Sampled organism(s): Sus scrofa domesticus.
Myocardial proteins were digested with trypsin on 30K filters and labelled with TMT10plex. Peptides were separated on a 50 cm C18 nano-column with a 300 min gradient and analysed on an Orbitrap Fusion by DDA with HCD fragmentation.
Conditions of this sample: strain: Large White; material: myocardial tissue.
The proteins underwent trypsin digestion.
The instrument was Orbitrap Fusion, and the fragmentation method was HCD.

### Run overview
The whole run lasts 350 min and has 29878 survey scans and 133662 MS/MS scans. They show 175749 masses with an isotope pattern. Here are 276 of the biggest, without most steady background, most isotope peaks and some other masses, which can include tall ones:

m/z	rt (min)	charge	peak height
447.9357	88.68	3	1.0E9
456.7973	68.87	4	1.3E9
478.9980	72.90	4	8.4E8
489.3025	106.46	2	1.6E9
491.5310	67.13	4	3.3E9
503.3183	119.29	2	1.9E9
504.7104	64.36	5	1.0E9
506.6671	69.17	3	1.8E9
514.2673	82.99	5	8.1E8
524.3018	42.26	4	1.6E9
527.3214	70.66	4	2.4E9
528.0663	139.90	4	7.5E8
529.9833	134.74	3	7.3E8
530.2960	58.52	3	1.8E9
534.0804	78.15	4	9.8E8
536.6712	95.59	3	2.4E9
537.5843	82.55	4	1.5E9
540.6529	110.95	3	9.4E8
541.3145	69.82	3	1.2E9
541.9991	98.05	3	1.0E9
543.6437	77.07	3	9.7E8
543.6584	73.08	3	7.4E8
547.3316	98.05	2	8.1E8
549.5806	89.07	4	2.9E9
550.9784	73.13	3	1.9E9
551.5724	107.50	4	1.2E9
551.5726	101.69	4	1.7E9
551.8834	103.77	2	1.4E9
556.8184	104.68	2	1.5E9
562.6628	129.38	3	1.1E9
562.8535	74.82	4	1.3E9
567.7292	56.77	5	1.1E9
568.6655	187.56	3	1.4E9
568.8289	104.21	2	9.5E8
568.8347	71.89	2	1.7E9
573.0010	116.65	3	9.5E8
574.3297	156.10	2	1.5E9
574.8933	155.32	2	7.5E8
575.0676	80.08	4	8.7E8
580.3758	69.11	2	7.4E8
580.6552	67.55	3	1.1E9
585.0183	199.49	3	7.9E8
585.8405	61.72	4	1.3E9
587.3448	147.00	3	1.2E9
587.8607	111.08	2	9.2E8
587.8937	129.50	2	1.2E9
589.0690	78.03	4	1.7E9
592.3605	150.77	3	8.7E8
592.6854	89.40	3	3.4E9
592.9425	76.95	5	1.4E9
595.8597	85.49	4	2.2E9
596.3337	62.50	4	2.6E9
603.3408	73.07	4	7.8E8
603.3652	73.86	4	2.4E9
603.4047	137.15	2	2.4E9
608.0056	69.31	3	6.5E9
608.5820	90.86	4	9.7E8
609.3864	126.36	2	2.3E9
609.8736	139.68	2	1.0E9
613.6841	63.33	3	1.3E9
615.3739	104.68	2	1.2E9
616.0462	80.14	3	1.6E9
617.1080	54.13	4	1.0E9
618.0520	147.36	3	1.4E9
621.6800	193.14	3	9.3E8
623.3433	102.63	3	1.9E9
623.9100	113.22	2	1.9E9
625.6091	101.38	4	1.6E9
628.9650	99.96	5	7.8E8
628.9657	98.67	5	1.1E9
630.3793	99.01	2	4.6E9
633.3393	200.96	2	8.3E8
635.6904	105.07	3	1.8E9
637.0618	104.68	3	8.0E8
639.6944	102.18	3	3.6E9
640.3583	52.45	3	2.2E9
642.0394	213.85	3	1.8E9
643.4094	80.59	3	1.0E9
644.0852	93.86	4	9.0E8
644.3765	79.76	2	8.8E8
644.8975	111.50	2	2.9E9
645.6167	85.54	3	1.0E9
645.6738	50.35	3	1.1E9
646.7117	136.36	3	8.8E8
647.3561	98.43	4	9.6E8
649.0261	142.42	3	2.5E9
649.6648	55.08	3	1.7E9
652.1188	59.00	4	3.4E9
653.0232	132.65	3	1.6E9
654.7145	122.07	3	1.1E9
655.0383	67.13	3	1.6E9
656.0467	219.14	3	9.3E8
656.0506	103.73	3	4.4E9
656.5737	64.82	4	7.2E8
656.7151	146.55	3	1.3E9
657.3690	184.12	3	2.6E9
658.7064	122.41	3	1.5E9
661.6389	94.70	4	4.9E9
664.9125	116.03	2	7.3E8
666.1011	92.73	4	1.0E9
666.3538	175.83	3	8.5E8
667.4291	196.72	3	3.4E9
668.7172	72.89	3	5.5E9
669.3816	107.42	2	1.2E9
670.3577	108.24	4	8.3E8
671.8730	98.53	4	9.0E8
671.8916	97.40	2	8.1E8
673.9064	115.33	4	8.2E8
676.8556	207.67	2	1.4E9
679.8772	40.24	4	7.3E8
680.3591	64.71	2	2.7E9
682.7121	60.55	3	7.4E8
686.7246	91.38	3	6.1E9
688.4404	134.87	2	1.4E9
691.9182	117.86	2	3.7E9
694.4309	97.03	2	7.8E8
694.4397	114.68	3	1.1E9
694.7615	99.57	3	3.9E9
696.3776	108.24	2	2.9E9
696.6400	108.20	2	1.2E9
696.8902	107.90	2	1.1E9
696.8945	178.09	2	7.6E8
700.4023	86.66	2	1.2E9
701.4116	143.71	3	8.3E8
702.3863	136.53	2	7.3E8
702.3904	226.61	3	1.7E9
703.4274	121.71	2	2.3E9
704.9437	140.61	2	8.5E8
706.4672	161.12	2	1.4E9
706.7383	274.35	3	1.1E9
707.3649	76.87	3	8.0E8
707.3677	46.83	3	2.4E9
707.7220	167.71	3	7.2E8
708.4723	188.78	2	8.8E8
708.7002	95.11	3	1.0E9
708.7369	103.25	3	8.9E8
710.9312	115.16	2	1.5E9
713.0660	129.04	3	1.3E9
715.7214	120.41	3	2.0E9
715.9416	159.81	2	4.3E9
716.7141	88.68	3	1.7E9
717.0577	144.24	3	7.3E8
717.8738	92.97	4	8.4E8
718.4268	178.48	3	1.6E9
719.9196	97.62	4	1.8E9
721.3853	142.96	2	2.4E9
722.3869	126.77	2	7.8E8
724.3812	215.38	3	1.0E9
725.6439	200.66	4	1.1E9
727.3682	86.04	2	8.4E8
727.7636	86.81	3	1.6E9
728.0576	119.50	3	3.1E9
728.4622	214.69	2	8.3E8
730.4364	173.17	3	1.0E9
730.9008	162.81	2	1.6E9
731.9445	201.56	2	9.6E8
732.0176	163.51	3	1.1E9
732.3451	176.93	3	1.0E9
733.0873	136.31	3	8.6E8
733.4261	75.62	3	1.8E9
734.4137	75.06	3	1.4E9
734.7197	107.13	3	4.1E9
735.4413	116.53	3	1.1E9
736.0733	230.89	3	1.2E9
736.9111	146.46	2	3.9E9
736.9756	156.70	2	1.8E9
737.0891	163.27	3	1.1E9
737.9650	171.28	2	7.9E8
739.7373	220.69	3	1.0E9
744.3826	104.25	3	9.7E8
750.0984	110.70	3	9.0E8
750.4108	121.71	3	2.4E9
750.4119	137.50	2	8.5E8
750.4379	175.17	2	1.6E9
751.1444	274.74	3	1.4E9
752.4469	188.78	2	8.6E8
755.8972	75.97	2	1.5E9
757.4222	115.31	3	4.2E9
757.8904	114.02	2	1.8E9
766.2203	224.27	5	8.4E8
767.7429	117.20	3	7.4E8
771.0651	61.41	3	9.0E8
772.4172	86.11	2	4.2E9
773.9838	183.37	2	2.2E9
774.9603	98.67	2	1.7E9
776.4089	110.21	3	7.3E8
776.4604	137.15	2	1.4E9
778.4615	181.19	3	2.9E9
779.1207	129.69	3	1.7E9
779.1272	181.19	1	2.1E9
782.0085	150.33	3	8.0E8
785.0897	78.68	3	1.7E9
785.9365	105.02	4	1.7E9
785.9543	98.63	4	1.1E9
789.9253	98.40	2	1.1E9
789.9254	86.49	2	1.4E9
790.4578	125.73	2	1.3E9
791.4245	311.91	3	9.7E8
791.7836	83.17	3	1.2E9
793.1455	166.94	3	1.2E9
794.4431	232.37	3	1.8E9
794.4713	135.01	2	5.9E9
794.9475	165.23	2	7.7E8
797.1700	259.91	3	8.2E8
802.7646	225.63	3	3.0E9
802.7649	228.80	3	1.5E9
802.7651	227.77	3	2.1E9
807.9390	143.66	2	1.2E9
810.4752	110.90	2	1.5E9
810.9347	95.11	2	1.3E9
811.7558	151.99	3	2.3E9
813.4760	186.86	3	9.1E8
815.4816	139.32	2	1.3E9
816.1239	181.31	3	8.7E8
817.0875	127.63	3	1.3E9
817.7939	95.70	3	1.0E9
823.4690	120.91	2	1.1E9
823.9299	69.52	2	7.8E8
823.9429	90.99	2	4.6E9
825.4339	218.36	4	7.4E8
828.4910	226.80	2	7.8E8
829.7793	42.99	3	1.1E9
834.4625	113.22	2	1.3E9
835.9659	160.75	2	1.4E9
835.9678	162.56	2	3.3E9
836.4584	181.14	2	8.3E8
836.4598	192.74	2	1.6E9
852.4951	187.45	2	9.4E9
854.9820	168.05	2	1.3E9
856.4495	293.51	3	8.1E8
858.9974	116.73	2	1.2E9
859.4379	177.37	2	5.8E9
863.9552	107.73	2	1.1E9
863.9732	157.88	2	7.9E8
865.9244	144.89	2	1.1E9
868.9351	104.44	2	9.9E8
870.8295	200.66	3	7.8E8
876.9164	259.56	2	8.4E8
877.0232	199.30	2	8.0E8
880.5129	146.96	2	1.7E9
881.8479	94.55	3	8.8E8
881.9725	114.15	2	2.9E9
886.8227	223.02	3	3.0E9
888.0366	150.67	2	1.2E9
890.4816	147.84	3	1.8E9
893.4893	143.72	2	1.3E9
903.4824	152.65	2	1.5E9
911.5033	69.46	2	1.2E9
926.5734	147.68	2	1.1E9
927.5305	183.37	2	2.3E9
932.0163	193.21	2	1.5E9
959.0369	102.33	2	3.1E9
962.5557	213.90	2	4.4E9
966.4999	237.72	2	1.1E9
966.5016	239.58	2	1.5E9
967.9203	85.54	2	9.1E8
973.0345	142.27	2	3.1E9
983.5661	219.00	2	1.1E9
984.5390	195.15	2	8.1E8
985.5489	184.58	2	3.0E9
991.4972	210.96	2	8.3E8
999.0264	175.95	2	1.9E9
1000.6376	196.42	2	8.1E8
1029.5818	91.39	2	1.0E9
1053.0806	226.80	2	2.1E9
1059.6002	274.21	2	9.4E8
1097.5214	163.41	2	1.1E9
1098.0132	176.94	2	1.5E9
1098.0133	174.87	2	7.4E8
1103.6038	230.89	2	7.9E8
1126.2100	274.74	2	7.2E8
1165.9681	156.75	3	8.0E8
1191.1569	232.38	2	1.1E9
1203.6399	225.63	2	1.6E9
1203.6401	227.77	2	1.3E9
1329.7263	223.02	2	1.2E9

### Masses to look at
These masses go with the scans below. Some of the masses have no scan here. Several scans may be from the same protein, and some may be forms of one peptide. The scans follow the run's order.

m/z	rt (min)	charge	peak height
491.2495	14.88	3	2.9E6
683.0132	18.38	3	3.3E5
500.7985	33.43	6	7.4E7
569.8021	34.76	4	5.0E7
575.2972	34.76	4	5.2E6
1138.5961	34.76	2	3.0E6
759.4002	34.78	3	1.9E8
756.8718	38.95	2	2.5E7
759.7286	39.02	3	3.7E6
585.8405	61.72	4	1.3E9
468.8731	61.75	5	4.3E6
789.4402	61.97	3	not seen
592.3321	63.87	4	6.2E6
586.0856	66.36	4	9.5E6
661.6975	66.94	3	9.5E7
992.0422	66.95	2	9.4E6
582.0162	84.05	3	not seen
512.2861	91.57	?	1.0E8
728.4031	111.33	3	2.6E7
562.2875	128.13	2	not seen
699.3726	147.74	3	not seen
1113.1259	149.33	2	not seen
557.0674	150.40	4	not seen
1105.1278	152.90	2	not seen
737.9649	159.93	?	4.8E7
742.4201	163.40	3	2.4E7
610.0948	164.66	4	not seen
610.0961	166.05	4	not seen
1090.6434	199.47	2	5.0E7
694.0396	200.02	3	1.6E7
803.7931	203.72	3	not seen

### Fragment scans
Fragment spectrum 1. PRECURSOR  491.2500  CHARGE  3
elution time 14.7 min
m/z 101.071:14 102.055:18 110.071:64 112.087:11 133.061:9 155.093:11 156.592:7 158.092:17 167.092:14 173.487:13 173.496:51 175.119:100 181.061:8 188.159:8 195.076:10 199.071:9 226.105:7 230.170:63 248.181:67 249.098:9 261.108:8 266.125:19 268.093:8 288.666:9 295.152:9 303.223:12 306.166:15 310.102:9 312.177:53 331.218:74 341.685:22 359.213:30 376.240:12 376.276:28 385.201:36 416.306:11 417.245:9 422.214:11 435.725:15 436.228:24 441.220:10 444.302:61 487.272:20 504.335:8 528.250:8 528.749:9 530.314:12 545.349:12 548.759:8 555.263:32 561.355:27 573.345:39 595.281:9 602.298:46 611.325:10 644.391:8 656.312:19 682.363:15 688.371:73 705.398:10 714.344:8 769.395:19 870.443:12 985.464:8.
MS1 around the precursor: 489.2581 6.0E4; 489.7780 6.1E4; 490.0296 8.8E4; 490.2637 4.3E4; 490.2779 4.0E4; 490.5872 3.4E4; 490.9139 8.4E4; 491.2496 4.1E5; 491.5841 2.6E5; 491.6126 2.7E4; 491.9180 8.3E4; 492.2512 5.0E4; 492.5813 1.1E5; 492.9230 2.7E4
Assignments: 101.071 -> imm Q, 102.055 -> imm E, 110.071 -> imm H, 112.087 -> imm R-NH3, 158.092 -> y_1-NH3, 175.119 -> y_1, 230.170 -> tag ion, 306.166 -> y_4(2+), 331.218 -> a_1, 341.685 -> y_5(2+), 359.213 -> b_1, 385.201 -> y_6(2+), 417.245 -> y_3, 435.725 -> y_7(2+), 487.272 -> b_2, 528.250 -> b_7(2+), 528.749 -> b_7(2+) isotope, 548.759 -> y_9-NH3(2+), 602.298 -> b_3, 611.325 -> y_4, 682.363 -> y_5, 769.395 -> y_6, 870.443 -> y_7, 985.464 -> y_8
Suggested sequence: (+229.16)-EQDTSAH(+57.02)LER (prob. 0.90)

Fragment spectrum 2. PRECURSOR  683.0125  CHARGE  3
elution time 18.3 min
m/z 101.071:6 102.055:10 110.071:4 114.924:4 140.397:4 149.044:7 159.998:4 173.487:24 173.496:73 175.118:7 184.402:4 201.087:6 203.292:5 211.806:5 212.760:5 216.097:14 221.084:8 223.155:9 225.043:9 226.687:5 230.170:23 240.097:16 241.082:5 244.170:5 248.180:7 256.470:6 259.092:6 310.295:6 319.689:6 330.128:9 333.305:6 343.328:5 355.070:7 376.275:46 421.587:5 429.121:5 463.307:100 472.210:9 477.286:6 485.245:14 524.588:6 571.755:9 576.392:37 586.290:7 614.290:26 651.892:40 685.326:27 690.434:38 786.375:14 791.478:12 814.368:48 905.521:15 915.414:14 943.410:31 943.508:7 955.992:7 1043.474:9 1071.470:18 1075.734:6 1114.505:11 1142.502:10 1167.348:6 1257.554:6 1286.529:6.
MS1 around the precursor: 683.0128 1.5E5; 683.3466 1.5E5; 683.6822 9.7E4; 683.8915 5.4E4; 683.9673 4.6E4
Assignments: 101.071 -> imm Q, 102.055 -> imm E, 201.087 -> internal-AE, 216.097 -> internal-NT, 223.155 -> y_2-H2O(2+), 230.170 -> tag ion, 241.082 -> internal-EE-H2O, 259.092 -> internal-EE, 330.128 -> internal-AEE, 376.275 -> y_1, 463.307 -> y_2, 472.210 -> b_8(2+), 485.245 -> b_4, 571.755 -> b_10(2+), 576.392 -> y_3, 586.290 -> a_5, 614.290 -> b_5, 685.326 -> b_6, 690.434 -> y_4, 786.375 -> a_7, 791.478 -> y_5, 814.368 -> b_7, 905.521 -> y_6, 915.414 -> a_8, 943.410 -> b_8, 1043.474 -> a_9, 1071.470 -> b_9, 1114.505 -> a_10, 1142.502 -> b_10
Suggested sequence: RQAEEAEEQANTNLSK(+229.16) (prob. 0.99)

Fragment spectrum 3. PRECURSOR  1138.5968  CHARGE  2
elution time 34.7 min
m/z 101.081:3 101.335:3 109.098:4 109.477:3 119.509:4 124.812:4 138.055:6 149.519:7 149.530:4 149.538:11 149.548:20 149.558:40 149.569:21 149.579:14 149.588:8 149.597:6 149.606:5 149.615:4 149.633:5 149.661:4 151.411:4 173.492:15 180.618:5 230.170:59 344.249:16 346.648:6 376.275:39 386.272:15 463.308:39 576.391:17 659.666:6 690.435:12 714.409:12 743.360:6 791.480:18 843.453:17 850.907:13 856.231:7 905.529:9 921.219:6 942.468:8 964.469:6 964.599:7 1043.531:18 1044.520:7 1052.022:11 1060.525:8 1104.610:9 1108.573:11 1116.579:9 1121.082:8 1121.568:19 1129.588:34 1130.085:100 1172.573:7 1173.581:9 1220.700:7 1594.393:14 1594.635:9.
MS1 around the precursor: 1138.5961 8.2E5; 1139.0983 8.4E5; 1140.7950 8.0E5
Relative to scan 2, the neutral mass is about 229.16 Da heavier. Shared peaks include that scan's y_1, y_2, y_3, y_4, y_5 and y_6. Moved by the same mass: scan 2's b_4 to 714.409, b_5 to 843.453, b_7 to 1043.531, b_8 to 1172.573.
Assignments: 230.170 -> tag ion, 376.275 -> y_1, 386.272 -> b_1, 463.308 -> y_2, 576.391 -> y_3, 690.435 -> y_4, 714.409 -> b_4, 743.360 -> b_11(2+), 791.480 -> y_5, 843.453 -> b_5, 850.907 -> b_13(2+), 905.529 -> y_6, 1043.531 -> b_7, 1104.610 -> y_8, 1129.588 -> precursor-H2O(2+), 1130.085 -> precursor-NH3(2+), 1172.573 -> b_8, 1173.581 -> b_8 isotope
Suggested sequence: (+229.16)-RQAEEAEEQANTNLSK(+229.16) (prob. 0.99)

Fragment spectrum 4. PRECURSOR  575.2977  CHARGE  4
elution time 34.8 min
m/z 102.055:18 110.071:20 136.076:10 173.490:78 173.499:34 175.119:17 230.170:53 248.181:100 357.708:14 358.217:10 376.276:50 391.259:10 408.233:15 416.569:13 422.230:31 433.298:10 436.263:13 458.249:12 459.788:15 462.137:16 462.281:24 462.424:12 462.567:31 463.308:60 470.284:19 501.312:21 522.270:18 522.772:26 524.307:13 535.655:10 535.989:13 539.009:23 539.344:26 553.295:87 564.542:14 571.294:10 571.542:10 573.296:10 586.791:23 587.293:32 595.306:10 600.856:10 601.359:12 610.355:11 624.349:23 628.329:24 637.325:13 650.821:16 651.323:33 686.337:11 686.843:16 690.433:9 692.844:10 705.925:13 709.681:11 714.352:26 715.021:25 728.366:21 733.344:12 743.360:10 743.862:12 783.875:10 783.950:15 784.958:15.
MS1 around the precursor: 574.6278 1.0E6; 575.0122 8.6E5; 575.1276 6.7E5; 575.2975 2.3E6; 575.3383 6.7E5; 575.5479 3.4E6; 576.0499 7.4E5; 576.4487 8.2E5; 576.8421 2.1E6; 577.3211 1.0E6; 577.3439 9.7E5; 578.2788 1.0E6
Assignments: none
Suggested sequence: not identified

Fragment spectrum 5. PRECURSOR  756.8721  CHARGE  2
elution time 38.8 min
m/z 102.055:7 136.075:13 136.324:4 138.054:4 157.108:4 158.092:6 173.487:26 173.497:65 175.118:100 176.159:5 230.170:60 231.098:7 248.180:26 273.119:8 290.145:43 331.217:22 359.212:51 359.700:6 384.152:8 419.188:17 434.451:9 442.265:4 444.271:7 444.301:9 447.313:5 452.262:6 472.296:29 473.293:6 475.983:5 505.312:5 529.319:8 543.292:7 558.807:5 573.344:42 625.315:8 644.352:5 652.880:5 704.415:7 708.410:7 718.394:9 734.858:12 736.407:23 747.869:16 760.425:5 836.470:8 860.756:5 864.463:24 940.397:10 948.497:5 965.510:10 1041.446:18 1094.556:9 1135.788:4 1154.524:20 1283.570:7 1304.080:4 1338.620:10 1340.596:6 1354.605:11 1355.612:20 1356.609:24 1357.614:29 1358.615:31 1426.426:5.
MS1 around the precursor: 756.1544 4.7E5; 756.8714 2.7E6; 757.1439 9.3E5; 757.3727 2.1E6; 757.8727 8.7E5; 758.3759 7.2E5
Assignments: 102.055 -> imm E, 136.075 -> imm Y, 157.108 -> y_1-H2O, 158.092 -> y_1-NH3, 175.118 -> y_1, 230.170 -> tag ion, 231.098 -> internal-TE, 273.119 -> y_2-NH3, 290.145 -> y_2, 331.217 -> a_1, 359.212 -> b_1, 419.188 -> y_3, 444.301 -> a_2, 472.296 -> b_2, 573.344 -> b_3, 708.410 -> a_4, 718.394 -> b_4-H2O, 736.407 -> b_4, 747.869 -> precursor-H2O(2+), 836.470 -> a_5, 864.463 -> b_5, 940.397 -> y_7, 965.510 -> b_6, 1041.446 -> y_8, 1094.556 -> b_7, 1154.524 -> y_9, 1338.620 -> b_9
Suggested sequence: (+229.16)-ELTYQTEEDR (prob. 0.99)

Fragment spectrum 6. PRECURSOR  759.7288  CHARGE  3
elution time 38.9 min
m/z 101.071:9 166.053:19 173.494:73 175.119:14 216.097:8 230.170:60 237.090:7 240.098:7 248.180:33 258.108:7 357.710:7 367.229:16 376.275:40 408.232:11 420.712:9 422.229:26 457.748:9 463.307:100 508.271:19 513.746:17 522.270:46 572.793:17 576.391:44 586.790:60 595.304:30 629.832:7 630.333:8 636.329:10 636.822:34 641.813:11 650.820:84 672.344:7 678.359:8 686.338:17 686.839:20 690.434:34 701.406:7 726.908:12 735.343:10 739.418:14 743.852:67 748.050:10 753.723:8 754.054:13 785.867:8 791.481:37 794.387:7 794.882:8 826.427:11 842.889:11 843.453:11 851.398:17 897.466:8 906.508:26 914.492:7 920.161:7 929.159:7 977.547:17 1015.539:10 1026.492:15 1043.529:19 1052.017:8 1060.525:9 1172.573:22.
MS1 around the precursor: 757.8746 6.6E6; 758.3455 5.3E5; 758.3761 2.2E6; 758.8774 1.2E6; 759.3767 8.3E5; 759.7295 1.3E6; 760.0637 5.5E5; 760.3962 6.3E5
Compared with scan 3, this peptide measures about 0.99 Da heavier. Shared peaks include that scan's b_5, b_7, b_8, y_1, y_2, y_3, y_4 and y_5. Shifted by that mass, divided by the ion's charge: scan 3's b_11(2+) to 743.852, b_13(2+) to 851.398, y_6 to 906.508.
Assignments: 101.071 -> imm Q, 216.097 -> internal-TN, 230.170 -> tag ion, 240.098 -> internal-EQ-H2O, 258.108 -> internal-EQ, 357.710 -> b_4(2+), 376.275 -> y_1, 422.229 -> b_5(2+), 457.748 -> b_6(2+), 463.307 -> y_2, 522.270 -> b_7(2+), 576.391 -> y_3, 586.790 -> b_8(2+), 641.813 -> b_9-H2O(2+), 650.820 -> b_9(2+), 686.338 -> b_10(2+), 686.839 -> b_10(2+) isotope, 690.434 -> y_4, 735.343 -> b_11-NH3(2+), 743.852 -> b_11(2+), 753.723 -> precursor-H2O(3+), 754.054 -> precursor-NH3(3+), 785.867 -> b_12-NH3(2+), 791.481 -> y_5, 826.427 -> b_5-NH3, 842.889 -> b_13-NH3(2+), 843.453 -> b_5, 851.398 -> b_13(2+), 897.466 -> b_6-NH3, 906.508 -> y_6, 914.492 -> b_6, 977.547 -> y_7, 1015.539 -> a_7, 1043.529 -> b_7, 1172.573 -> b_8
Suggested sequence: (+229.16)-RQAEEAEEQAN(+0.98)TNLSK(+229.16) (prob. 0.99)

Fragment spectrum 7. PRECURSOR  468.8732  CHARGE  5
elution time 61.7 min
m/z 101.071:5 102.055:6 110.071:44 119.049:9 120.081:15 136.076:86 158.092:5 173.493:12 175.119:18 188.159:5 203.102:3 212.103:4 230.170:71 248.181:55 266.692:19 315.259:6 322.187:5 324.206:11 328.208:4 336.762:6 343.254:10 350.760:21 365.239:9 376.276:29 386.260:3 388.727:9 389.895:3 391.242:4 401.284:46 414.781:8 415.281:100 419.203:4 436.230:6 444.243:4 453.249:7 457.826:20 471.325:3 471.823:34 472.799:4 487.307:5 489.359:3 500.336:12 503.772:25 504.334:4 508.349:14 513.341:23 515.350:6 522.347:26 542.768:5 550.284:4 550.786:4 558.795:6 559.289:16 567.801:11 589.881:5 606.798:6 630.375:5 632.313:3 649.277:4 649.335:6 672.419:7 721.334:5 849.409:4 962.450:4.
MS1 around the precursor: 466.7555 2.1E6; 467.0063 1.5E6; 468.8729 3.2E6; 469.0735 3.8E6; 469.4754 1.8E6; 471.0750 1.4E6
Assignments: 101.071 -> imm Q, 102.055 -> imm E, 136.076 -> imm Y, 230.170 -> tag ion, 266.692 -> y_2(2+), 315.259 -> a_1, 324.206 -> y_3(2+), 343.254 -> b_1, 350.760 -> b_2(2+), 376.276 -> y_1, 388.727 -> y_4(2+), 415.281 -> b_3(2+), 444.243 -> y_5-H2O(2+), 453.249 -> y_5(2+), 471.823 -> b_4(2+), 487.307 -> internal-K(+229.16)E, 503.772 -> y_6(2+), 513.341 -> b_5-H2O(2+), 515.350 -> y_2-NH3, 522.347 -> b_5(2+), 558.795 -> y_7-H2O(2+), 559.289 -> y_7-NH3(2+), 567.801 -> y_7(2+), 630.375 -> y_3-NH3, 649.335 -> y_8(2+)
Suggested sequence: (+229.16)-IK(+229.16)ELTYQTEEDRK(+229.16) (prob. 0.99)

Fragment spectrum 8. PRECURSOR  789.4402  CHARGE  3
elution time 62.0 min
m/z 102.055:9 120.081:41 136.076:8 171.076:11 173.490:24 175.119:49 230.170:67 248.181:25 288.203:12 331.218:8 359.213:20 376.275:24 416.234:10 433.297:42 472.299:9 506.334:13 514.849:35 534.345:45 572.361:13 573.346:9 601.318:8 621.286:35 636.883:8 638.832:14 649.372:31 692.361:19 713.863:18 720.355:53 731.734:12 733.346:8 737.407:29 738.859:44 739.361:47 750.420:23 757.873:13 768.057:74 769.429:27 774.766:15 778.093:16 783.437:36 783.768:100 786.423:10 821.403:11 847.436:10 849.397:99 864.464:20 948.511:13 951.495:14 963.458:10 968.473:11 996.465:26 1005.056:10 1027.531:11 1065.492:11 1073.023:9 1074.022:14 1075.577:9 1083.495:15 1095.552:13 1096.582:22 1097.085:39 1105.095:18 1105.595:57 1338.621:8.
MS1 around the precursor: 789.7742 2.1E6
Assignments: 102.055 -> imm E, 136.076 -> imm Y, 175.119 -> y_1, 230.170 -> tag ion, 288.203 -> y_2, 331.218 -> a_1, 359.213 -> b_1, 472.299 -> b_2, 506.334 -> y_6-NH3(2+), 514.849 -> y_6(2+), 572.361 -> y_7(2+), 573.346 -> b_3, 636.883 -> y_8(2+), 738.859 -> b_10-H2O(2+), 739.361 -> b_10-NH3(2+), 783.437 -> precursor-H2O(3+), 783.768 -> precursor-NH3(3+), 847.436 -> b_5-NH3, 864.464 -> b_5, 1338.621 -> b_9
Suggested sequence: (+229.16)-ELTYQTEEDRK(+229.16)NILR (prob. 0.50); alternatively (+229.16)-ELTYQTEEDRK(+229.16)NLLR (prob. 0.50)
Leucine and isoleucine cannot be told apart here.
Further peaks fit a co-eluting peptide: (+229.16)-SC(+57.02)SGVEFSTSGSSNTDTGK(+229.16) (3+, m/z 789.38): 376.275 -> y_1, 433.297 -> y_2, 534.345 -> y_3, 621.286 -> b_4, 649.372 -> y_4, 720.355 -> b_5, 750.420 -> y_5, 849.397 -> b_6, 951.495 -> y_7, 996.465 -> b_7, 1083.495 -> b_8, 1095.552 -> y_9

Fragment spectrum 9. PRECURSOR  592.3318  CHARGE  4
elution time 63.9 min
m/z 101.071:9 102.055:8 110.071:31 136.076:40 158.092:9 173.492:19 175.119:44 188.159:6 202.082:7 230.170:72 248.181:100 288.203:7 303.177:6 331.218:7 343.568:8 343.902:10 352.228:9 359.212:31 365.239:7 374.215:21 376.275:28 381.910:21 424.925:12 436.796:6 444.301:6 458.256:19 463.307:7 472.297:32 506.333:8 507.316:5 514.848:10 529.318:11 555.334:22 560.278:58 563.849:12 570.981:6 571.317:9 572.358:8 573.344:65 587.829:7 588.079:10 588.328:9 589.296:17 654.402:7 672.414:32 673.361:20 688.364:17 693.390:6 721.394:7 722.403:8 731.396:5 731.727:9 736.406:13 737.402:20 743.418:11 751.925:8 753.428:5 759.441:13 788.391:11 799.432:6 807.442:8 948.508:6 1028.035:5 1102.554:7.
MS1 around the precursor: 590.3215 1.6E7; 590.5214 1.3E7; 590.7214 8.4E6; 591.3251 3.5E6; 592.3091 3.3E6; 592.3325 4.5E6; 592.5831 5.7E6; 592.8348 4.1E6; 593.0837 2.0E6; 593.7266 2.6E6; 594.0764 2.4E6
Assignments: 101.071 -> imm Q, 102.055 -> imm E, 136.076 -> imm Y, 158.092 -> y_1-NH3, 175.119 -> y_1, 230.170 -> tag ion, 288.203 -> y_2, 331.218 -> a_1, 343.568 -> y_6(3+), 343.902 -> y_6(3+) isotope, 359.212 -> b_1, 381.910 -> y_7(3+), 424.925 -> y_8(3+), 436.796 -> y_5(2+), 444.301 -> a_2, 472.297 -> b_2, 506.333 -> y_6-NH3(2+), 514.848 -> y_6(2+), 555.334 -> b_3-H2O, 563.849 -> y_7-NH3(2+), 572.358 -> y_7(2+), 573.344 -> b_3, 587.829 -> precursor-H2O(4+), 588.079 -> precursor-NH3(4+), 588.328 -> precursor-NH3(4+) isotope, 731.396 -> b_14(3+), 731.727 -> b_14(3+) isotope, 736.406 -> b_4, 743.418 -> y_10-NH3(2+), 751.925 -> y_10(2+), 807.442 -> y_11-NH3(2+)
Suggested sequence: (+229.16)-ELTYQTEEDRK(+229.16)NILR (prob. 0.50); alternatively (+229.16)-ELTYQTEEDRK(+229.16)NLLR (prob. 0.50)
Leucine and isoleucine cannot be told apart here.

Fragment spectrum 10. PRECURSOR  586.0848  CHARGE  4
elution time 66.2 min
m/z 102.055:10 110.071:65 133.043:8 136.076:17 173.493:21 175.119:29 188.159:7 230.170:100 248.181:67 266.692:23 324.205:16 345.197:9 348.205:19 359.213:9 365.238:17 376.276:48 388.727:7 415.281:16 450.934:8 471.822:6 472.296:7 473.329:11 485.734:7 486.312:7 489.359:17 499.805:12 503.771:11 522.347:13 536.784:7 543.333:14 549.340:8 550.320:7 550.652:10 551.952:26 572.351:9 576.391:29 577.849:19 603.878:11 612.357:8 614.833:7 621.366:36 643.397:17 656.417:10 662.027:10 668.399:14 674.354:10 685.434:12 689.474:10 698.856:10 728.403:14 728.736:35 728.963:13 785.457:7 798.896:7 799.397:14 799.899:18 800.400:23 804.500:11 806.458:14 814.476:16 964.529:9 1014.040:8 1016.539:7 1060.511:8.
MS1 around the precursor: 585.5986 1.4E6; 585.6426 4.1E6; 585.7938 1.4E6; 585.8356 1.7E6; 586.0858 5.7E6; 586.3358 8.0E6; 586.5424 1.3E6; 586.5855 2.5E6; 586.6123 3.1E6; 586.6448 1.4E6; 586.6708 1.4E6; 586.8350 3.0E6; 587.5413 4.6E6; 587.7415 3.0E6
Relative to scan 7, the neutral mass is about 0.98 Da heavier. Shared peaks include that scan's b_3(2+), b_4(2+), b_5(2+), y_1, y_2(2+), y_3(2+), y_4(2+) and y_6(2+).
Assignments: 102.055 -> imm E, 136.076 -> imm Y, 230.170 -> tag ion, 266.692 -> y_2(2+), 324.205 -> y_3(2+), 376.276 -> y_1, 388.727 -> y_4(2+), 415.281 -> b_3(2+), 471.822 -> b_4(2+), 503.771 -> y_6(2+), 522.347 -> b_5(2+), 603.878 -> b_6(2+), 668.399 -> b_7(2+)
Suggested sequence: (+229.16)-IK(+229.16)ELTYQ(+0.98)TEEDRK(+229.16) (prob. 0.98)

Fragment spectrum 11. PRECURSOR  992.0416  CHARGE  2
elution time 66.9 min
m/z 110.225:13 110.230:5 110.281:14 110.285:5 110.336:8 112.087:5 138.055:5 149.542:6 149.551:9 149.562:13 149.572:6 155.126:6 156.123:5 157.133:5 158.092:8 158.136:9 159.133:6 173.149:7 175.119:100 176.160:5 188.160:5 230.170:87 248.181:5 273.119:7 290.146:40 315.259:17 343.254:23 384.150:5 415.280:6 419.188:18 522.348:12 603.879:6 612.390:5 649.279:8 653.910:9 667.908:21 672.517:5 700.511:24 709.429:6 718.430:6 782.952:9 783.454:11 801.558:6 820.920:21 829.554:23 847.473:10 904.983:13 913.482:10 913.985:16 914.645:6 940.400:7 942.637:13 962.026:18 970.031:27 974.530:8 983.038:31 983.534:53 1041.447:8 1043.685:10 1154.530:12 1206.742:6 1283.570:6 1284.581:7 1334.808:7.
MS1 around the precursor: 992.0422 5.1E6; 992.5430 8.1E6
Against scan 5, this peptide measures about 470.34 Da heavier. The peaks in common include that scan's y_1, y_2, y_3, y_7, y_8 and y_9. Shifted by that mass: scan 5's b_1 to 829.554 (b_3 here), b_2 to 942.637 (b_4 here), b_3 to 1043.685 (b_5 here), b_4 to 1206.742 (b_6 here), b_5 to 1334.808 (b_7 here).
Assignments: 112.087 -> imm R-NH3, 158.092 -> y_1-NH3, 175.119 -> y_1, 230.170 -> tag ion, 273.119 -> y_2-NH3, 290.146 -> y_2, 315.259 -> a_1, 343.254 -> b_1, 419.188 -> y_3, 603.879 -> b_6(2+), 649.279 -> y_5, 667.908 -> b_7(2+), 672.517 -> a_2, 700.511 -> b_2, 709.429 -> b_8-H2O(2+), 718.430 -> b_8(2+), 782.952 -> b_9(2+), 783.454 -> b_9(2+) isotope, 801.558 -> a_3, 820.920 -> y_11(2+), 829.554 -> b_3, 847.473 -> b_10(2+), 904.983 -> b_11(2+), 914.645 -> a_4, 940.400 -> y_7, 942.637 -> b_4, 983.038 -> precursor-H2O(2+), 983.534 -> precursor-NH3(2+), 1041.447 -> y_8, 1043.685 -> b_5, 1154.530 -> y_9, 1206.742 -> b_6, 1283.570 -> y_10, 1284.581 -> y_10 isotope, 1334.808 -> b_7
Suggested sequence: (+229.16)-IK(+229.16)ELTYQTEEDR (prob. 0.99)

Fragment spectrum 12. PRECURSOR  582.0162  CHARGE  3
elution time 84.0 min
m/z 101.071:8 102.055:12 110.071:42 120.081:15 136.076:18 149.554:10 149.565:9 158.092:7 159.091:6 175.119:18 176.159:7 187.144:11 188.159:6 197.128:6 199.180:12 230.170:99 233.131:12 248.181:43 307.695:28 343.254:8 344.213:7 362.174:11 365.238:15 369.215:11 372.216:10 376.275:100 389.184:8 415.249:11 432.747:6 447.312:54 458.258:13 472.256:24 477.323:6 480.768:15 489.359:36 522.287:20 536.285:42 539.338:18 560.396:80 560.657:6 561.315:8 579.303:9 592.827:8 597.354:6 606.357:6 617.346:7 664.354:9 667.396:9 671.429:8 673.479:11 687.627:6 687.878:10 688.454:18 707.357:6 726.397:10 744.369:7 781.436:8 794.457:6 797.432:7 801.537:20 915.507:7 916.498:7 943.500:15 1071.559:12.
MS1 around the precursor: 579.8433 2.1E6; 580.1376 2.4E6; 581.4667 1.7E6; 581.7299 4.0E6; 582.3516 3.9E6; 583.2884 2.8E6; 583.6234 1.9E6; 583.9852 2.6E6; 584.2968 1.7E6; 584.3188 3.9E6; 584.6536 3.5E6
Assignments: 101.071 -> imm Q, 102.055 -> imm E, 230.170 -> tag ion, 307.695 -> b_3(2+), 372.216 -> b_4(2+), 376.275 -> y_1, 472.256 -> b_6(2+), 489.359 -> y_2, 536.285 -> b_7(2+), 560.396 -> y_3, 592.827 -> b_8(2+), 597.354 -> b_3-NH3, 673.479 -> y_4, 726.397 -> b_4-NH3, 797.432 -> b_5-NH3, 801.537 -> y_5, 915.507 -> a_6, 943.500 -> b_6, 1071.559 -> b_7
Suggested sequence: (+229.16)-RLDEAEQLALK(+229.16) (prob. 0.50); alternatively (+229.16)-RLDEAEQIALK(+229.16) (prob. 0.50)
Leucine and isoleucine cannot be told apart here.

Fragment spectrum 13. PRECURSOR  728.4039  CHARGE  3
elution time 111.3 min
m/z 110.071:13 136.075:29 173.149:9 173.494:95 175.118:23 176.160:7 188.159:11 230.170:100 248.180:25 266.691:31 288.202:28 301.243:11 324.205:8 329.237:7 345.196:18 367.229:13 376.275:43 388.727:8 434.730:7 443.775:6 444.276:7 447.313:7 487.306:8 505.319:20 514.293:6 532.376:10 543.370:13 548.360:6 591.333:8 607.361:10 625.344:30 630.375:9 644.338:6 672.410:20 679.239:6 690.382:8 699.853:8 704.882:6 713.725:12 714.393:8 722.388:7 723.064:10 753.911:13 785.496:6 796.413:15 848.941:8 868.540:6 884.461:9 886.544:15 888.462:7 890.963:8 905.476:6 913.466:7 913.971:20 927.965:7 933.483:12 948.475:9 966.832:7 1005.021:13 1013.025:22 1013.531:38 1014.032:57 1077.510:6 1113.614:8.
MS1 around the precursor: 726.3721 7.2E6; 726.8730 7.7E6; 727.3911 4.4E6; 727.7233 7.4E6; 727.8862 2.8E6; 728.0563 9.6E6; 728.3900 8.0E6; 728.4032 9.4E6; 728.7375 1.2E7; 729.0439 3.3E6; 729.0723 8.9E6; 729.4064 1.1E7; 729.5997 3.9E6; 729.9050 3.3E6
Against scan 7, this peptide measures about 157.14 Da lighter. Recurring here: scan 7's y_1, y_2(2+), y_3(2+) and y_4(2+). Shifted by that mass, divided by the ion's charge: scan 7's b_5(2+) to 443.775.
Assignments: 136.075 -> imm Y, 230.170 -> tag ion, 266.691 -> y_2(2+), 324.205 -> y_3(2+), 376.275 -> y_1, 388.727 -> y_4(2+), 443.775 -> b_5(2+), 532.376 -> y_2, 543.370 -> b_2, 630.375 -> y_3-NH3, 672.410 -> b_3, 699.853 -> y_9(2+), 785.496 -> b_4, 868.540 -> b_5-H2O, 886.544 -> b_5, 888.462 -> y_5-NH3
Suggested sequence: (+229.16)-IK(+72.02)ELTYQTEEDRK(+229.16) (prob. 0.75)

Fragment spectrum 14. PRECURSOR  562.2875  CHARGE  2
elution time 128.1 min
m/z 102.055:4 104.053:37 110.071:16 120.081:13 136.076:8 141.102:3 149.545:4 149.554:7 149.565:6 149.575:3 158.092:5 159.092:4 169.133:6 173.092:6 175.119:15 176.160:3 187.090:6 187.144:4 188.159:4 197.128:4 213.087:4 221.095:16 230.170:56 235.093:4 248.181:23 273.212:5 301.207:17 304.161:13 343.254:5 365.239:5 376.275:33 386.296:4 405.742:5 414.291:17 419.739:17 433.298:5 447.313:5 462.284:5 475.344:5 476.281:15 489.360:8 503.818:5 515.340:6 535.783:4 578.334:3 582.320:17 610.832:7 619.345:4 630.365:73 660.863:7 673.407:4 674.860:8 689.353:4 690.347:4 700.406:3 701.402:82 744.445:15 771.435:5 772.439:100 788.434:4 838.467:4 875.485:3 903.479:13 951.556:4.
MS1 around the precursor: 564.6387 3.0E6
Assignments: 104.053 -> imm M, 221.095 -> y_2, 230.170 -> tag ion, 273.212 -> a_1, 301.207 -> b_1, 386.296 -> a_2, 414.291 -> b_2, 515.340 -> b_3, 630.365 -> b_4, 673.407 -> a_5, 701.402 -> b_5, 744.445 -> a_6, 772.439 -> b_6, 875.485 -> a_7, 903.479 -> b_7
Suggested sequence: (+229.16)-AITDAAMMA (prob. 0.99)

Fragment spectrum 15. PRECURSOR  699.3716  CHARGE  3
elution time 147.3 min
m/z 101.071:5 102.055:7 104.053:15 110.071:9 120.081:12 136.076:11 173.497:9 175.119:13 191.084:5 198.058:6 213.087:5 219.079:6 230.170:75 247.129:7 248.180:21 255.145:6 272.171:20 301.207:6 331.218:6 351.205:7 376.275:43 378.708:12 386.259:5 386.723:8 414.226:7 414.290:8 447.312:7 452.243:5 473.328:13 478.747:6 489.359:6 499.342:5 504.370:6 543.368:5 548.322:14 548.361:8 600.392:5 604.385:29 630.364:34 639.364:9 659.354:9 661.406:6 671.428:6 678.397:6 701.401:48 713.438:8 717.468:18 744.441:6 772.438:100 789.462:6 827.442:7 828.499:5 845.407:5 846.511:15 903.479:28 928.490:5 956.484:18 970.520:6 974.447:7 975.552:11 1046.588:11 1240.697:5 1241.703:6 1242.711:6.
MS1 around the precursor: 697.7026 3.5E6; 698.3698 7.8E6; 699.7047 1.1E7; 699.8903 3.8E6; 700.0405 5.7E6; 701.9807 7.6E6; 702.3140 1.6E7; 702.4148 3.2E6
Compared with scan 14, the neutral mass is about 972.53 Da heavier. Shared peaks include that scan's b_1, b_2, b_4, b_5, b_6 and b_7.
Assignments: 102.055 -> imm E, 104.053 -> imm M, 191.084 -> internal-M(+15.99)A-CO, 219.079 -> internal-M(+15.99)A, 230.170 -> tag ion, 301.207 -> b_1, 376.275 -> y_1, 414.290 -> b_2, 604.385 -> y_2, 630.364 -> b_4, 701.401 -> b_5, 717.468 -> y_3, 744.441 -> a_6, 772.438 -> b_6, 828.499 -> y_4-H2O, 846.511 -> y_4, 903.479 -> b_7, 975.552 -> y_5, 1046.588 -> y_6
Suggested sequence: (+229.16)-AITDAAMM(+15.99)AEELK(+100.02)K(+229.16) (prob. 0.90)

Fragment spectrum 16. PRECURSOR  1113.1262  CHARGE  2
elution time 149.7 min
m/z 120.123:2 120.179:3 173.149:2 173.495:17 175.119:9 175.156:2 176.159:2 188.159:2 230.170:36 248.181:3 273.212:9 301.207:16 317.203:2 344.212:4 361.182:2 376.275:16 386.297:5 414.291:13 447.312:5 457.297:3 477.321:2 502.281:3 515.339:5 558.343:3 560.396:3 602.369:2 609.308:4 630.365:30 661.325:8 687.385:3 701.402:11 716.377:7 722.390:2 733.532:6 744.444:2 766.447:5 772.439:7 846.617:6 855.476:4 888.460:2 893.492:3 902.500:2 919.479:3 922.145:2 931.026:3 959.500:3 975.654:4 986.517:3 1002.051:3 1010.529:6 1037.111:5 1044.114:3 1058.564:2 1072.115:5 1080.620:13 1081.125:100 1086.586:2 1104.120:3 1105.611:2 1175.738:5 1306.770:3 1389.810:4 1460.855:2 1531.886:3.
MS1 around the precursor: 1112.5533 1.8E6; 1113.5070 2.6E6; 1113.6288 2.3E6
Relative to scan 15, this peptide measures about 129.14 Da heavier. The peaks in common include that scan's b_1, b_2, b_4, b_5, b_6 and y_1. Moved by the same mass: that scan's y_2 to 733.532, y_3 to 846.617, y_4 to 975.654, y_6 to 1175.738.
Assignments: 230.170 -> tag ion, 273.212 -> a_1, 301.207 -> b_1, 376.275 -> y_1, 386.297 -> a_2, 414.291 -> b_2, 515.339 -> b_3, 602.369 -> a_4, 630.365 -> b_4, 701.402 -> b_5, 733.532 -> y_2, 744.444 -> a_6, 772.439 -> b_6, 846.617 -> y_3, 855.476 -> b_7-CH4SO, 919.479 -> b_7, 975.654 -> y_4, 986.517 -> b_8-CH4SO, 1081.125 -> precursor-CH4SO(2+), 1104.120 -> precursor-H2O(2+), 1175.738 -> y_6, 1306.770 -> y_7, 1389.810 -> y_8-CH4SO, 1460.855 -> y_9-CH4SO, 1531.886 -> y_10-CH4SO
Suggested sequence: (+229.16)-AITDAAM(+15.99)MAEELK(+229.16)K(+229.16) (prob. 0.98)

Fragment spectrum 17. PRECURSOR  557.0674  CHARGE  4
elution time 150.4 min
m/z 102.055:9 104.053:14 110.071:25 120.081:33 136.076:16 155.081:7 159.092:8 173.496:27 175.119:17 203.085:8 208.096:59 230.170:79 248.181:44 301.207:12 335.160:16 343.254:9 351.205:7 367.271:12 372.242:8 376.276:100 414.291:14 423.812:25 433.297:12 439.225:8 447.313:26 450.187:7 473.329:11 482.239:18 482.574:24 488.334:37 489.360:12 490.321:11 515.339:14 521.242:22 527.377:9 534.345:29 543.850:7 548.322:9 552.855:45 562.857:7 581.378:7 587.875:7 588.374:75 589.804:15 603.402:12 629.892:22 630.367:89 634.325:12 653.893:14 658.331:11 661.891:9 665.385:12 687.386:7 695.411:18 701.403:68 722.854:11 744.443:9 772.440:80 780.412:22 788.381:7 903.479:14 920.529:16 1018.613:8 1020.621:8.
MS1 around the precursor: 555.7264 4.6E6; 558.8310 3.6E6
The same neutral mass as scan 16, in a different charge state. A modification may sit on another residue here, which would move the fragments between the two sites. Recurring here: that scan's b_1, b_2, b_3, b_4, b_5, b_6 and y_1.
Assignments: 102.055 -> imm E, 104.053 -> imm M, 203.085 -> internal-AM, 230.170 -> tag ion, 301.207 -> b_1, 367.271 -> y_2(2+), 376.276 -> y_1, 414.291 -> b_2, 423.812 -> y_3(2+), 488.334 -> y_4(2+), 515.339 -> b_3, 543.850 -> y_5-H2O(2+), 552.855 -> y_5(2+), 588.374 -> y_6(2+), 629.892 -> y_7-CH4SO(2+), 630.367 -> b_4, 661.891 -> y_7(2+), 701.403 -> b_5, 744.443 -> a_6, 772.440 -> b_6, 903.479 -> b_7
Suggested sequence: (+229.16)-AITDAAMM(+15.99)AEELK(+229.16)K(+229.16) (prob. 0.90); alternatively (+229.16)-AITDAAM(+15.99)MAEELK(+229.16)K(+229.16) (prob. 0.05)
The doubt is over which residue is modified.

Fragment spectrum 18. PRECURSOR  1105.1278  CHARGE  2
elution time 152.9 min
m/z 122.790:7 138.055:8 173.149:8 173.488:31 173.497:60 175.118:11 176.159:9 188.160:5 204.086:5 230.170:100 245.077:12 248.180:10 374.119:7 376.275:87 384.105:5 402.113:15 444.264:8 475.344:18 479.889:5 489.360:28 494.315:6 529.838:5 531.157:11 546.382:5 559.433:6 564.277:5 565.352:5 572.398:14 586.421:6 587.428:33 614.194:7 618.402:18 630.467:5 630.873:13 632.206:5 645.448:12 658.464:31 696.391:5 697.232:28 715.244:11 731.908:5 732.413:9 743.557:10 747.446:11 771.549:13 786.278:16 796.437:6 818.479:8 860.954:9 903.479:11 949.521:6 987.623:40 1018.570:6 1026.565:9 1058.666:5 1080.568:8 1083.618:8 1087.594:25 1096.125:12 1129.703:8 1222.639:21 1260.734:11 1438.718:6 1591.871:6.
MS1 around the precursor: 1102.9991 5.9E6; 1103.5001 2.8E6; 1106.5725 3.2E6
Assignments: 230.170 -> tag ion, 376.275 -> y_1, 489.360 -> y_2, 559.433 -> a_1, 565.352 -> b_7(2+), 587.428 -> b_1, 618.402 -> y_3, 630.467 -> a_2, 630.873 -> b_8(2+), 658.464 -> b_2, 696.391 -> b_9(2+), 731.908 -> b_10(2+), 732.413 -> b_10(2+) isotope, 743.557 -> a_3, 747.446 -> y_4, 771.549 -> b_3, 796.437 -> b_11(2+), 818.479 -> y_5, 860.954 -> b_12(2+), 949.521 -> y_6, 987.623 -> b_5, 1058.666 -> b_6, 1080.568 -> y_7, 1096.125 -> precursor-H2O(2+), 1129.703 -> b_7, 1222.639 -> y_9, 1260.734 -> b_8, 1438.718 -> y_11, 1591.871 -> b_11
Suggested sequence: (+229.16)-K(+229.16)AITDAAMMAEELK(+229.16) (prob. 0.99)

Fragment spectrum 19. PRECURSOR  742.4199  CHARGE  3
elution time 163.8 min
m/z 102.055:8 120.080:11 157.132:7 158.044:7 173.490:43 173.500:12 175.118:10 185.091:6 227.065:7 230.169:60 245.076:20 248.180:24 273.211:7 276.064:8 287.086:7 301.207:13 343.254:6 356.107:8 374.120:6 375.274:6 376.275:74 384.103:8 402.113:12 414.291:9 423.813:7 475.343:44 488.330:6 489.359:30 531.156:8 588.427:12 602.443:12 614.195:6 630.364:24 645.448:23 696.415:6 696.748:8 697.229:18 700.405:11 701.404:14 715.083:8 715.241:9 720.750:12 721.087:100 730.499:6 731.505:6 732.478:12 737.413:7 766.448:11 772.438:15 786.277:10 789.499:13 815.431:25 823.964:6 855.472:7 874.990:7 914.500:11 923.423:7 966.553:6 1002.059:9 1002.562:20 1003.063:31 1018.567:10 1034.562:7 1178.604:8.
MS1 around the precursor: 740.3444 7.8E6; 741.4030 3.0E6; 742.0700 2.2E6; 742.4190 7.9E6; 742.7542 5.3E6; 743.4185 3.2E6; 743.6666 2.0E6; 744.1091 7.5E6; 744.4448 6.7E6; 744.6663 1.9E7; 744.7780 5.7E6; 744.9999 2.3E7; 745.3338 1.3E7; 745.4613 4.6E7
Same neutral mass as scan 16, in a different charge state, but 14 min later. A modification may sit on another residue here, which would move the fragments between the two sites. Shared peaks include scan 16's b_1, b_2, b_4, b_5, b_6 and y_1.
Assignments: 102.055 -> imm E, 230.169 -> tag ion, 273.211 -> a_1, 301.207 -> b_1, 376.275 -> y_1, 414.291 -> b_2, 423.813 -> y_3(2+), 488.330 -> y_4(2+), 630.364 -> b_4, 701.404 -> b_5, 721.087 -> precursor-CH4SO(3+), 772.438 -> b_6
Suggested sequence: (+229.16)-AITDAAMM(+15.99)AEELK(+229.16)K(+229.16) (prob. 0.55); alternatively (+229.16)-AITDAAM(+15.99)MAEELK(+229.16)K(+229.16) (prob. 0.40)
The doubt is over which residue is modified.
Further peaks fit a co-eluting peptide: (+229.16)-LELDDVTSNM(+15.99)EQIIK(+229.16) (3+, m/z 741.40): 489.359 -> y_2, 602.443 -> y_3, 700.405 -> b_4, 730.499 -> y_4, 815.431 -> b_5, 914.500 -> b_6

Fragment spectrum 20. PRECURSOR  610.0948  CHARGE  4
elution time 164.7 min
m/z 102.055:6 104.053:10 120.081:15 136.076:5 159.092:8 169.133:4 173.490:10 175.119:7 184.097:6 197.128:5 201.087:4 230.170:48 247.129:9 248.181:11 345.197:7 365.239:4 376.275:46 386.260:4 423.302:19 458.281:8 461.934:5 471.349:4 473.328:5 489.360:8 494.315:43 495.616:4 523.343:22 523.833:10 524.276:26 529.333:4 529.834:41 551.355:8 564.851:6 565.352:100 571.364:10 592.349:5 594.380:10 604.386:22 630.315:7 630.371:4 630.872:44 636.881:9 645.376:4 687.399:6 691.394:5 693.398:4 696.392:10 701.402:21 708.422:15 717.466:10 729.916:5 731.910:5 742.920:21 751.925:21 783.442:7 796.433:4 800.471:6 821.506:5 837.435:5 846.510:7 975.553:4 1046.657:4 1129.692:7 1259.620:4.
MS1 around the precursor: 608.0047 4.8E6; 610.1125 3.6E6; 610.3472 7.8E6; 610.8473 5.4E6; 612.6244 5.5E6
Against scan 18, the neutral mass is about 228.11 Da heavier. Shared peaks include scan 18's b_7, b_7(2+), b_8(2+), b_9(2+), b_10(2+), b_11(2+) and y_1. Moved by the same mass: scan 18's y_2 to 717.466 (y_3 here), y_3 to 846.510 (y_4 here), y_4 to 975.553 (y_5 here).
Assignments: 102.055 -> imm E, 104.053 -> imm M, 201.087 -> internal-AE, 230.170 -> tag ion, 376.275 -> y_1, 494.315 -> b_5(2+), 529.834 -> b_6(2+), 565.352 -> b_7(2+), 604.386 -> y_2, 630.872 -> b_8(2+), 696.392 -> b_9(2+), 717.466 -> y_3, 731.910 -> b_10(2+), 796.433 -> b_11(2+), 846.510 -> y_4, 975.553 -> y_5, 1129.692 -> b_7
Suggested sequence: (+229.16)-K(+229.16)AITDAAMMAEELK(+100.02)K(+229.16) (prob. 0.90)

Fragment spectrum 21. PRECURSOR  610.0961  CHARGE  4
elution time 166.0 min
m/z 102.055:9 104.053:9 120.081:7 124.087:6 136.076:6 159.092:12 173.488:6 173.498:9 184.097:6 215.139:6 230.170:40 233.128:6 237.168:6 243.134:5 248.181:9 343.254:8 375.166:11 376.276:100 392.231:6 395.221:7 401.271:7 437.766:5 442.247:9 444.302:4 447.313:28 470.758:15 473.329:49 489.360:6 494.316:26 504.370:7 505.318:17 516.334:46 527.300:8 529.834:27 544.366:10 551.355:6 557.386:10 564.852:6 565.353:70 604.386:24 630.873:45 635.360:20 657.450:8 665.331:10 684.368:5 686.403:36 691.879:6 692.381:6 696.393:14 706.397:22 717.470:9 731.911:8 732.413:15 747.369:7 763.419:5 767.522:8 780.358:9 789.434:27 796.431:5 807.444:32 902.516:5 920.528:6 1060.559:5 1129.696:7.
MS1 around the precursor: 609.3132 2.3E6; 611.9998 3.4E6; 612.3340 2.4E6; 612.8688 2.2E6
The same precursor as scan 20. The peaks in common include scan 20's b_7(2+), b_8(2+), b_9(2+), b_10(2+), b_11(2+), y_1, y_2 and y_3.
Assignments: 102.055 -> imm E, 104.053 -> imm M, 230.170 -> tag ion, 376.276 -> y_1, 494.316 -> b_5(2+), 529.834 -> b_6(2+), 565.353 -> b_7(2+), 604.386 -> y_2, 630.873 -> b_8(2+), 696.393 -> b_9(2+), 717.470 -> y_3, 731.911 -> b_10(2+), 796.431 -> b_11(2+), 1129.696 -> b_7
Suggested sequence: (+229.16)-K(+229.16)AITDAAMMAEELK(+100.02)K(+229.16) (prob. 0.90)

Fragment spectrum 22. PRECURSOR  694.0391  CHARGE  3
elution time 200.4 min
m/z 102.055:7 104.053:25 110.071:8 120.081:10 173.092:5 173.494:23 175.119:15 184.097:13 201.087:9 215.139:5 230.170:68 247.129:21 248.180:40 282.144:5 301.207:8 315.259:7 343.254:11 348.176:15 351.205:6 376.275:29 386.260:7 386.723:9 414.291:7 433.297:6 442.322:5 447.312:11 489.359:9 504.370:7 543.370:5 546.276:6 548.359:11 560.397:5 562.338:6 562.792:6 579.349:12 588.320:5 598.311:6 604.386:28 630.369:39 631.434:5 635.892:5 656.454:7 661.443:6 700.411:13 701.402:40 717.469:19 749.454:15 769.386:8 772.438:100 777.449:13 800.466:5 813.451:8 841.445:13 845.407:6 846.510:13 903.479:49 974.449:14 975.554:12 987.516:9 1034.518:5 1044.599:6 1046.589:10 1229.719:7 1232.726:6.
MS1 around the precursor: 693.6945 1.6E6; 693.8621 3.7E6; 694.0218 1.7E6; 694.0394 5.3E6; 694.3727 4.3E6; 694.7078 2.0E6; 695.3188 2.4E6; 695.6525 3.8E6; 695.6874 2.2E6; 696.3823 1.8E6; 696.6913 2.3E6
Compared with scan 15, this peptide measures about 16.00 Da lighter. Shared peaks include scan 15's b_6, b_7, y_1, y_2, y_3, y_4, y_5 and y_6.
Assignments: 102.055 -> imm E, 104.053 -> imm M, 173.092 -> internal-AE-CO, 201.087 -> internal-AE, 215.139 -> internal-IT, 230.170 -> tag ion, 301.207 -> b_1, 376.275 -> y_1, 414.291 -> b_2, 604.386 -> y_2, 630.369 -> b_4, 701.402 -> b_5, 717.469 -> y_3, 772.438 -> b_6, 846.510 -> y_4, 903.479 -> b_7, 975.554 -> y_5, 1034.518 -> b_8, 1046.589 -> y_6
Suggested sequence: (+229.16)-AITDAAMMAEELK(+100.02)K(+229.16) (prob. 0.90)

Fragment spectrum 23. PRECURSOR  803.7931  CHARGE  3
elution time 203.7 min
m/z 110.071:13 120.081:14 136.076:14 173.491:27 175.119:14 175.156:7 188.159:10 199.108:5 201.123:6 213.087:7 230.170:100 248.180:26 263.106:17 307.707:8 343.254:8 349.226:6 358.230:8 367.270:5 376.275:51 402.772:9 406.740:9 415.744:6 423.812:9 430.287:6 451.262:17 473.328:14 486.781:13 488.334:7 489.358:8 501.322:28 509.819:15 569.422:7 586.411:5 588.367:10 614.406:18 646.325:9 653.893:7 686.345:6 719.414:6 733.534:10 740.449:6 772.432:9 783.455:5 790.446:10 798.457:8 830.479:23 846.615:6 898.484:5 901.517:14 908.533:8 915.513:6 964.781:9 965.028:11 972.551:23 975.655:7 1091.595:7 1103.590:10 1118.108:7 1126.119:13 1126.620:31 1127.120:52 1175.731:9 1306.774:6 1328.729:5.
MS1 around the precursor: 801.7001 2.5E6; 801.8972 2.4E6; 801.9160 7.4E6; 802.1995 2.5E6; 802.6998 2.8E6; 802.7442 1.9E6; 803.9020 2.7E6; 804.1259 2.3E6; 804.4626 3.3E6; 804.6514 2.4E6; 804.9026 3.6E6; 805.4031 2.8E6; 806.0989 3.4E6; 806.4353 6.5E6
Against scan 17, this peptide measures about 184.12 Da heavier. The peaks in common include scan 17's y_1, y_2(2+), y_3(2+), y_4(2+) and y_6(2+).
Assignments: 230.170 -> tag ion, 307.707 -> b_3(2+), 349.226 -> b_4-H2O(2+), 358.230 -> b_4(2+), 367.270 -> y_2(2+), 376.275 -> y_1, 406.740 -> b_5-H2O(2+), 415.744 -> b_5(2+), 423.812 -> y_3(2+), 430.287 -> b_1, 451.262 -> b_6(2+), 473.328 -> a_2, 486.781 -> b_7(2+), 488.334 -> y_4(2+), 501.322 -> b_2, 586.411 -> a_3, 588.367 -> y_6(2+), 614.406 -> b_3, 653.893 -> y_7(2+), 719.414 -> y_8(2+), 733.534 -> y_2, 790.446 -> y_10(2+), 830.479 -> b_5, 846.615 -> y_3, 898.484 -> y_12(2+), 901.517 -> b_6, 972.551 -> b_7, 975.655 -> y_4, 1103.590 -> b_8, 1175.731 -> y_6, 1306.774 -> y_7
Suggested sequence: (+229.16)-K(+72.02)AITDAAMMAEELK(+229.16)K(+229.16) (prob. 0.75)

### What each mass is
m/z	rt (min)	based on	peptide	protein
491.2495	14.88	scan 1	(+229.16)-EQDTSAH(+57.02)LER	MYH7 (or a close relative)
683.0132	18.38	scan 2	RQAEEAEEQANTNLSK(+229.16)	MYH7
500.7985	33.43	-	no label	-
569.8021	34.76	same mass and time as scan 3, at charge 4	(+229.16)-RQAEEAEEQANTNLSK(+229.16)	MYH7
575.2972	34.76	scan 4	no label	-
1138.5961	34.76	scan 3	(+229.16)-RQAEEAEEQANTNLSK(+229.16)	MYH7
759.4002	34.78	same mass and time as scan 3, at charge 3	(+229.16)-RQAEEAEEQANTNLSK(+229.16)	MYH7
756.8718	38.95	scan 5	(+229.16)-ELTYQTEEDR	MYH7 (or a close relative)
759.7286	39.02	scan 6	(+229.16)-RQAEEAEEQAN(+0.98)TNLSK(+229.16)	MYH7
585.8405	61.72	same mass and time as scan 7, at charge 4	(+229.16)-IK(+229.16)ELTYQTEEDRK(+229.16)	MYH7
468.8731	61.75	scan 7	(+229.16)-IK(+229.16)ELTYQTEEDRK(+229.16)	MYH7
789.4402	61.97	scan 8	(+229.16)-ELTYQTEEDRK(+229.16)NILR (I or L uncertain)	MYH7 (or a close relative)
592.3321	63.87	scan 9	(+229.16)-ELTYQTEEDRK(+229.16)NILR (I or L uncertain)	MYH7 (or a close relative)
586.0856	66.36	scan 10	(+229.16)-IK(+229.16)ELTYQ(+0.98)TEEDRK(+229.16)	MYH7
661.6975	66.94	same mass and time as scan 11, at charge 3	(+229.16)-IK(+229.16)ELTYQTEEDR	MYH7
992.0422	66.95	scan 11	(+229.16)-IK(+229.16)ELTYQTEEDR	MYH7
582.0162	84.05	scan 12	(+229.16)-RLDEAEQLALK(+229.16) (I or L uncertain)	MYH7 (or a close relative)
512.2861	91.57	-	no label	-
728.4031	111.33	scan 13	(+229.16)-IK(+72.02)ELTYQTEEDRK(+229.16) (uncertain)	MYH7, if the peptide is right
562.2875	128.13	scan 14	(+229.16)-AITDAAMMA	MYH7 (or a close relative)
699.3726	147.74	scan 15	(+229.16)-AITDAAMM(+15.99)AEELK(+100.02)K(+229.16)	MYH7 (or a close relative)
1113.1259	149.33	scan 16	(+229.16)-AITDAAM(+15.99)MAEELK(+229.16)K(+229.16)	MYH7 (or a close relative)
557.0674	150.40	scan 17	(+229.16)-AITDAAMM(+15.99)AEELK(+229.16)K(+229.16) (site uncertain)	MYH7 (or a close relative)
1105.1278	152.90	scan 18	(+229.16)-K(+229.16)AITDAAMMAEELK(+229.16)	MYH7 (or a close relative)
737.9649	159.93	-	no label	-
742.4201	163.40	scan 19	(+229.16)-AITDAAMM(+15.99)AEELK(+229.16)K(+229.16) (site uncertain)	MYH7 (or a close relative)
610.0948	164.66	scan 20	(+229.16)-K(+229.16)AITDAAMMAEELK(+100.02)K(+229.16)	MYH7 (or a close relative)
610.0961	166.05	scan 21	(+229.16)-K(+229.16)AITDAAMMAEELK(+100.02)K(+229.16)	MYH7 (or a close relative)
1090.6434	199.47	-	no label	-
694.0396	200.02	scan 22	(+229.16)-AITDAAMMAEELK(+100.02)K(+229.16)	MYH7 (or a close relative)
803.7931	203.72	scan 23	(+229.16)-K(+72.02)AITDAAMMAEELK(+229.16)K(+229.16) (uncertain)	MYH7 (or a close relative), if the peptide is right

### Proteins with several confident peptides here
- Scans 1, 2, 3, 5, 6, 7, 8, 9, 10, 11, 12, 14, 15, 16, 17, 18, 19, 20, 21 and 22: 11 peptides of Myosin-7 (MYH7, P79293). These scans cover residues 1757-1781, 1796-1806, 1847-1863 and 1880-1895 of its 1935 residues. 8 of the peptides could also come from a close relative. Scans 13 and 23 may belong here too.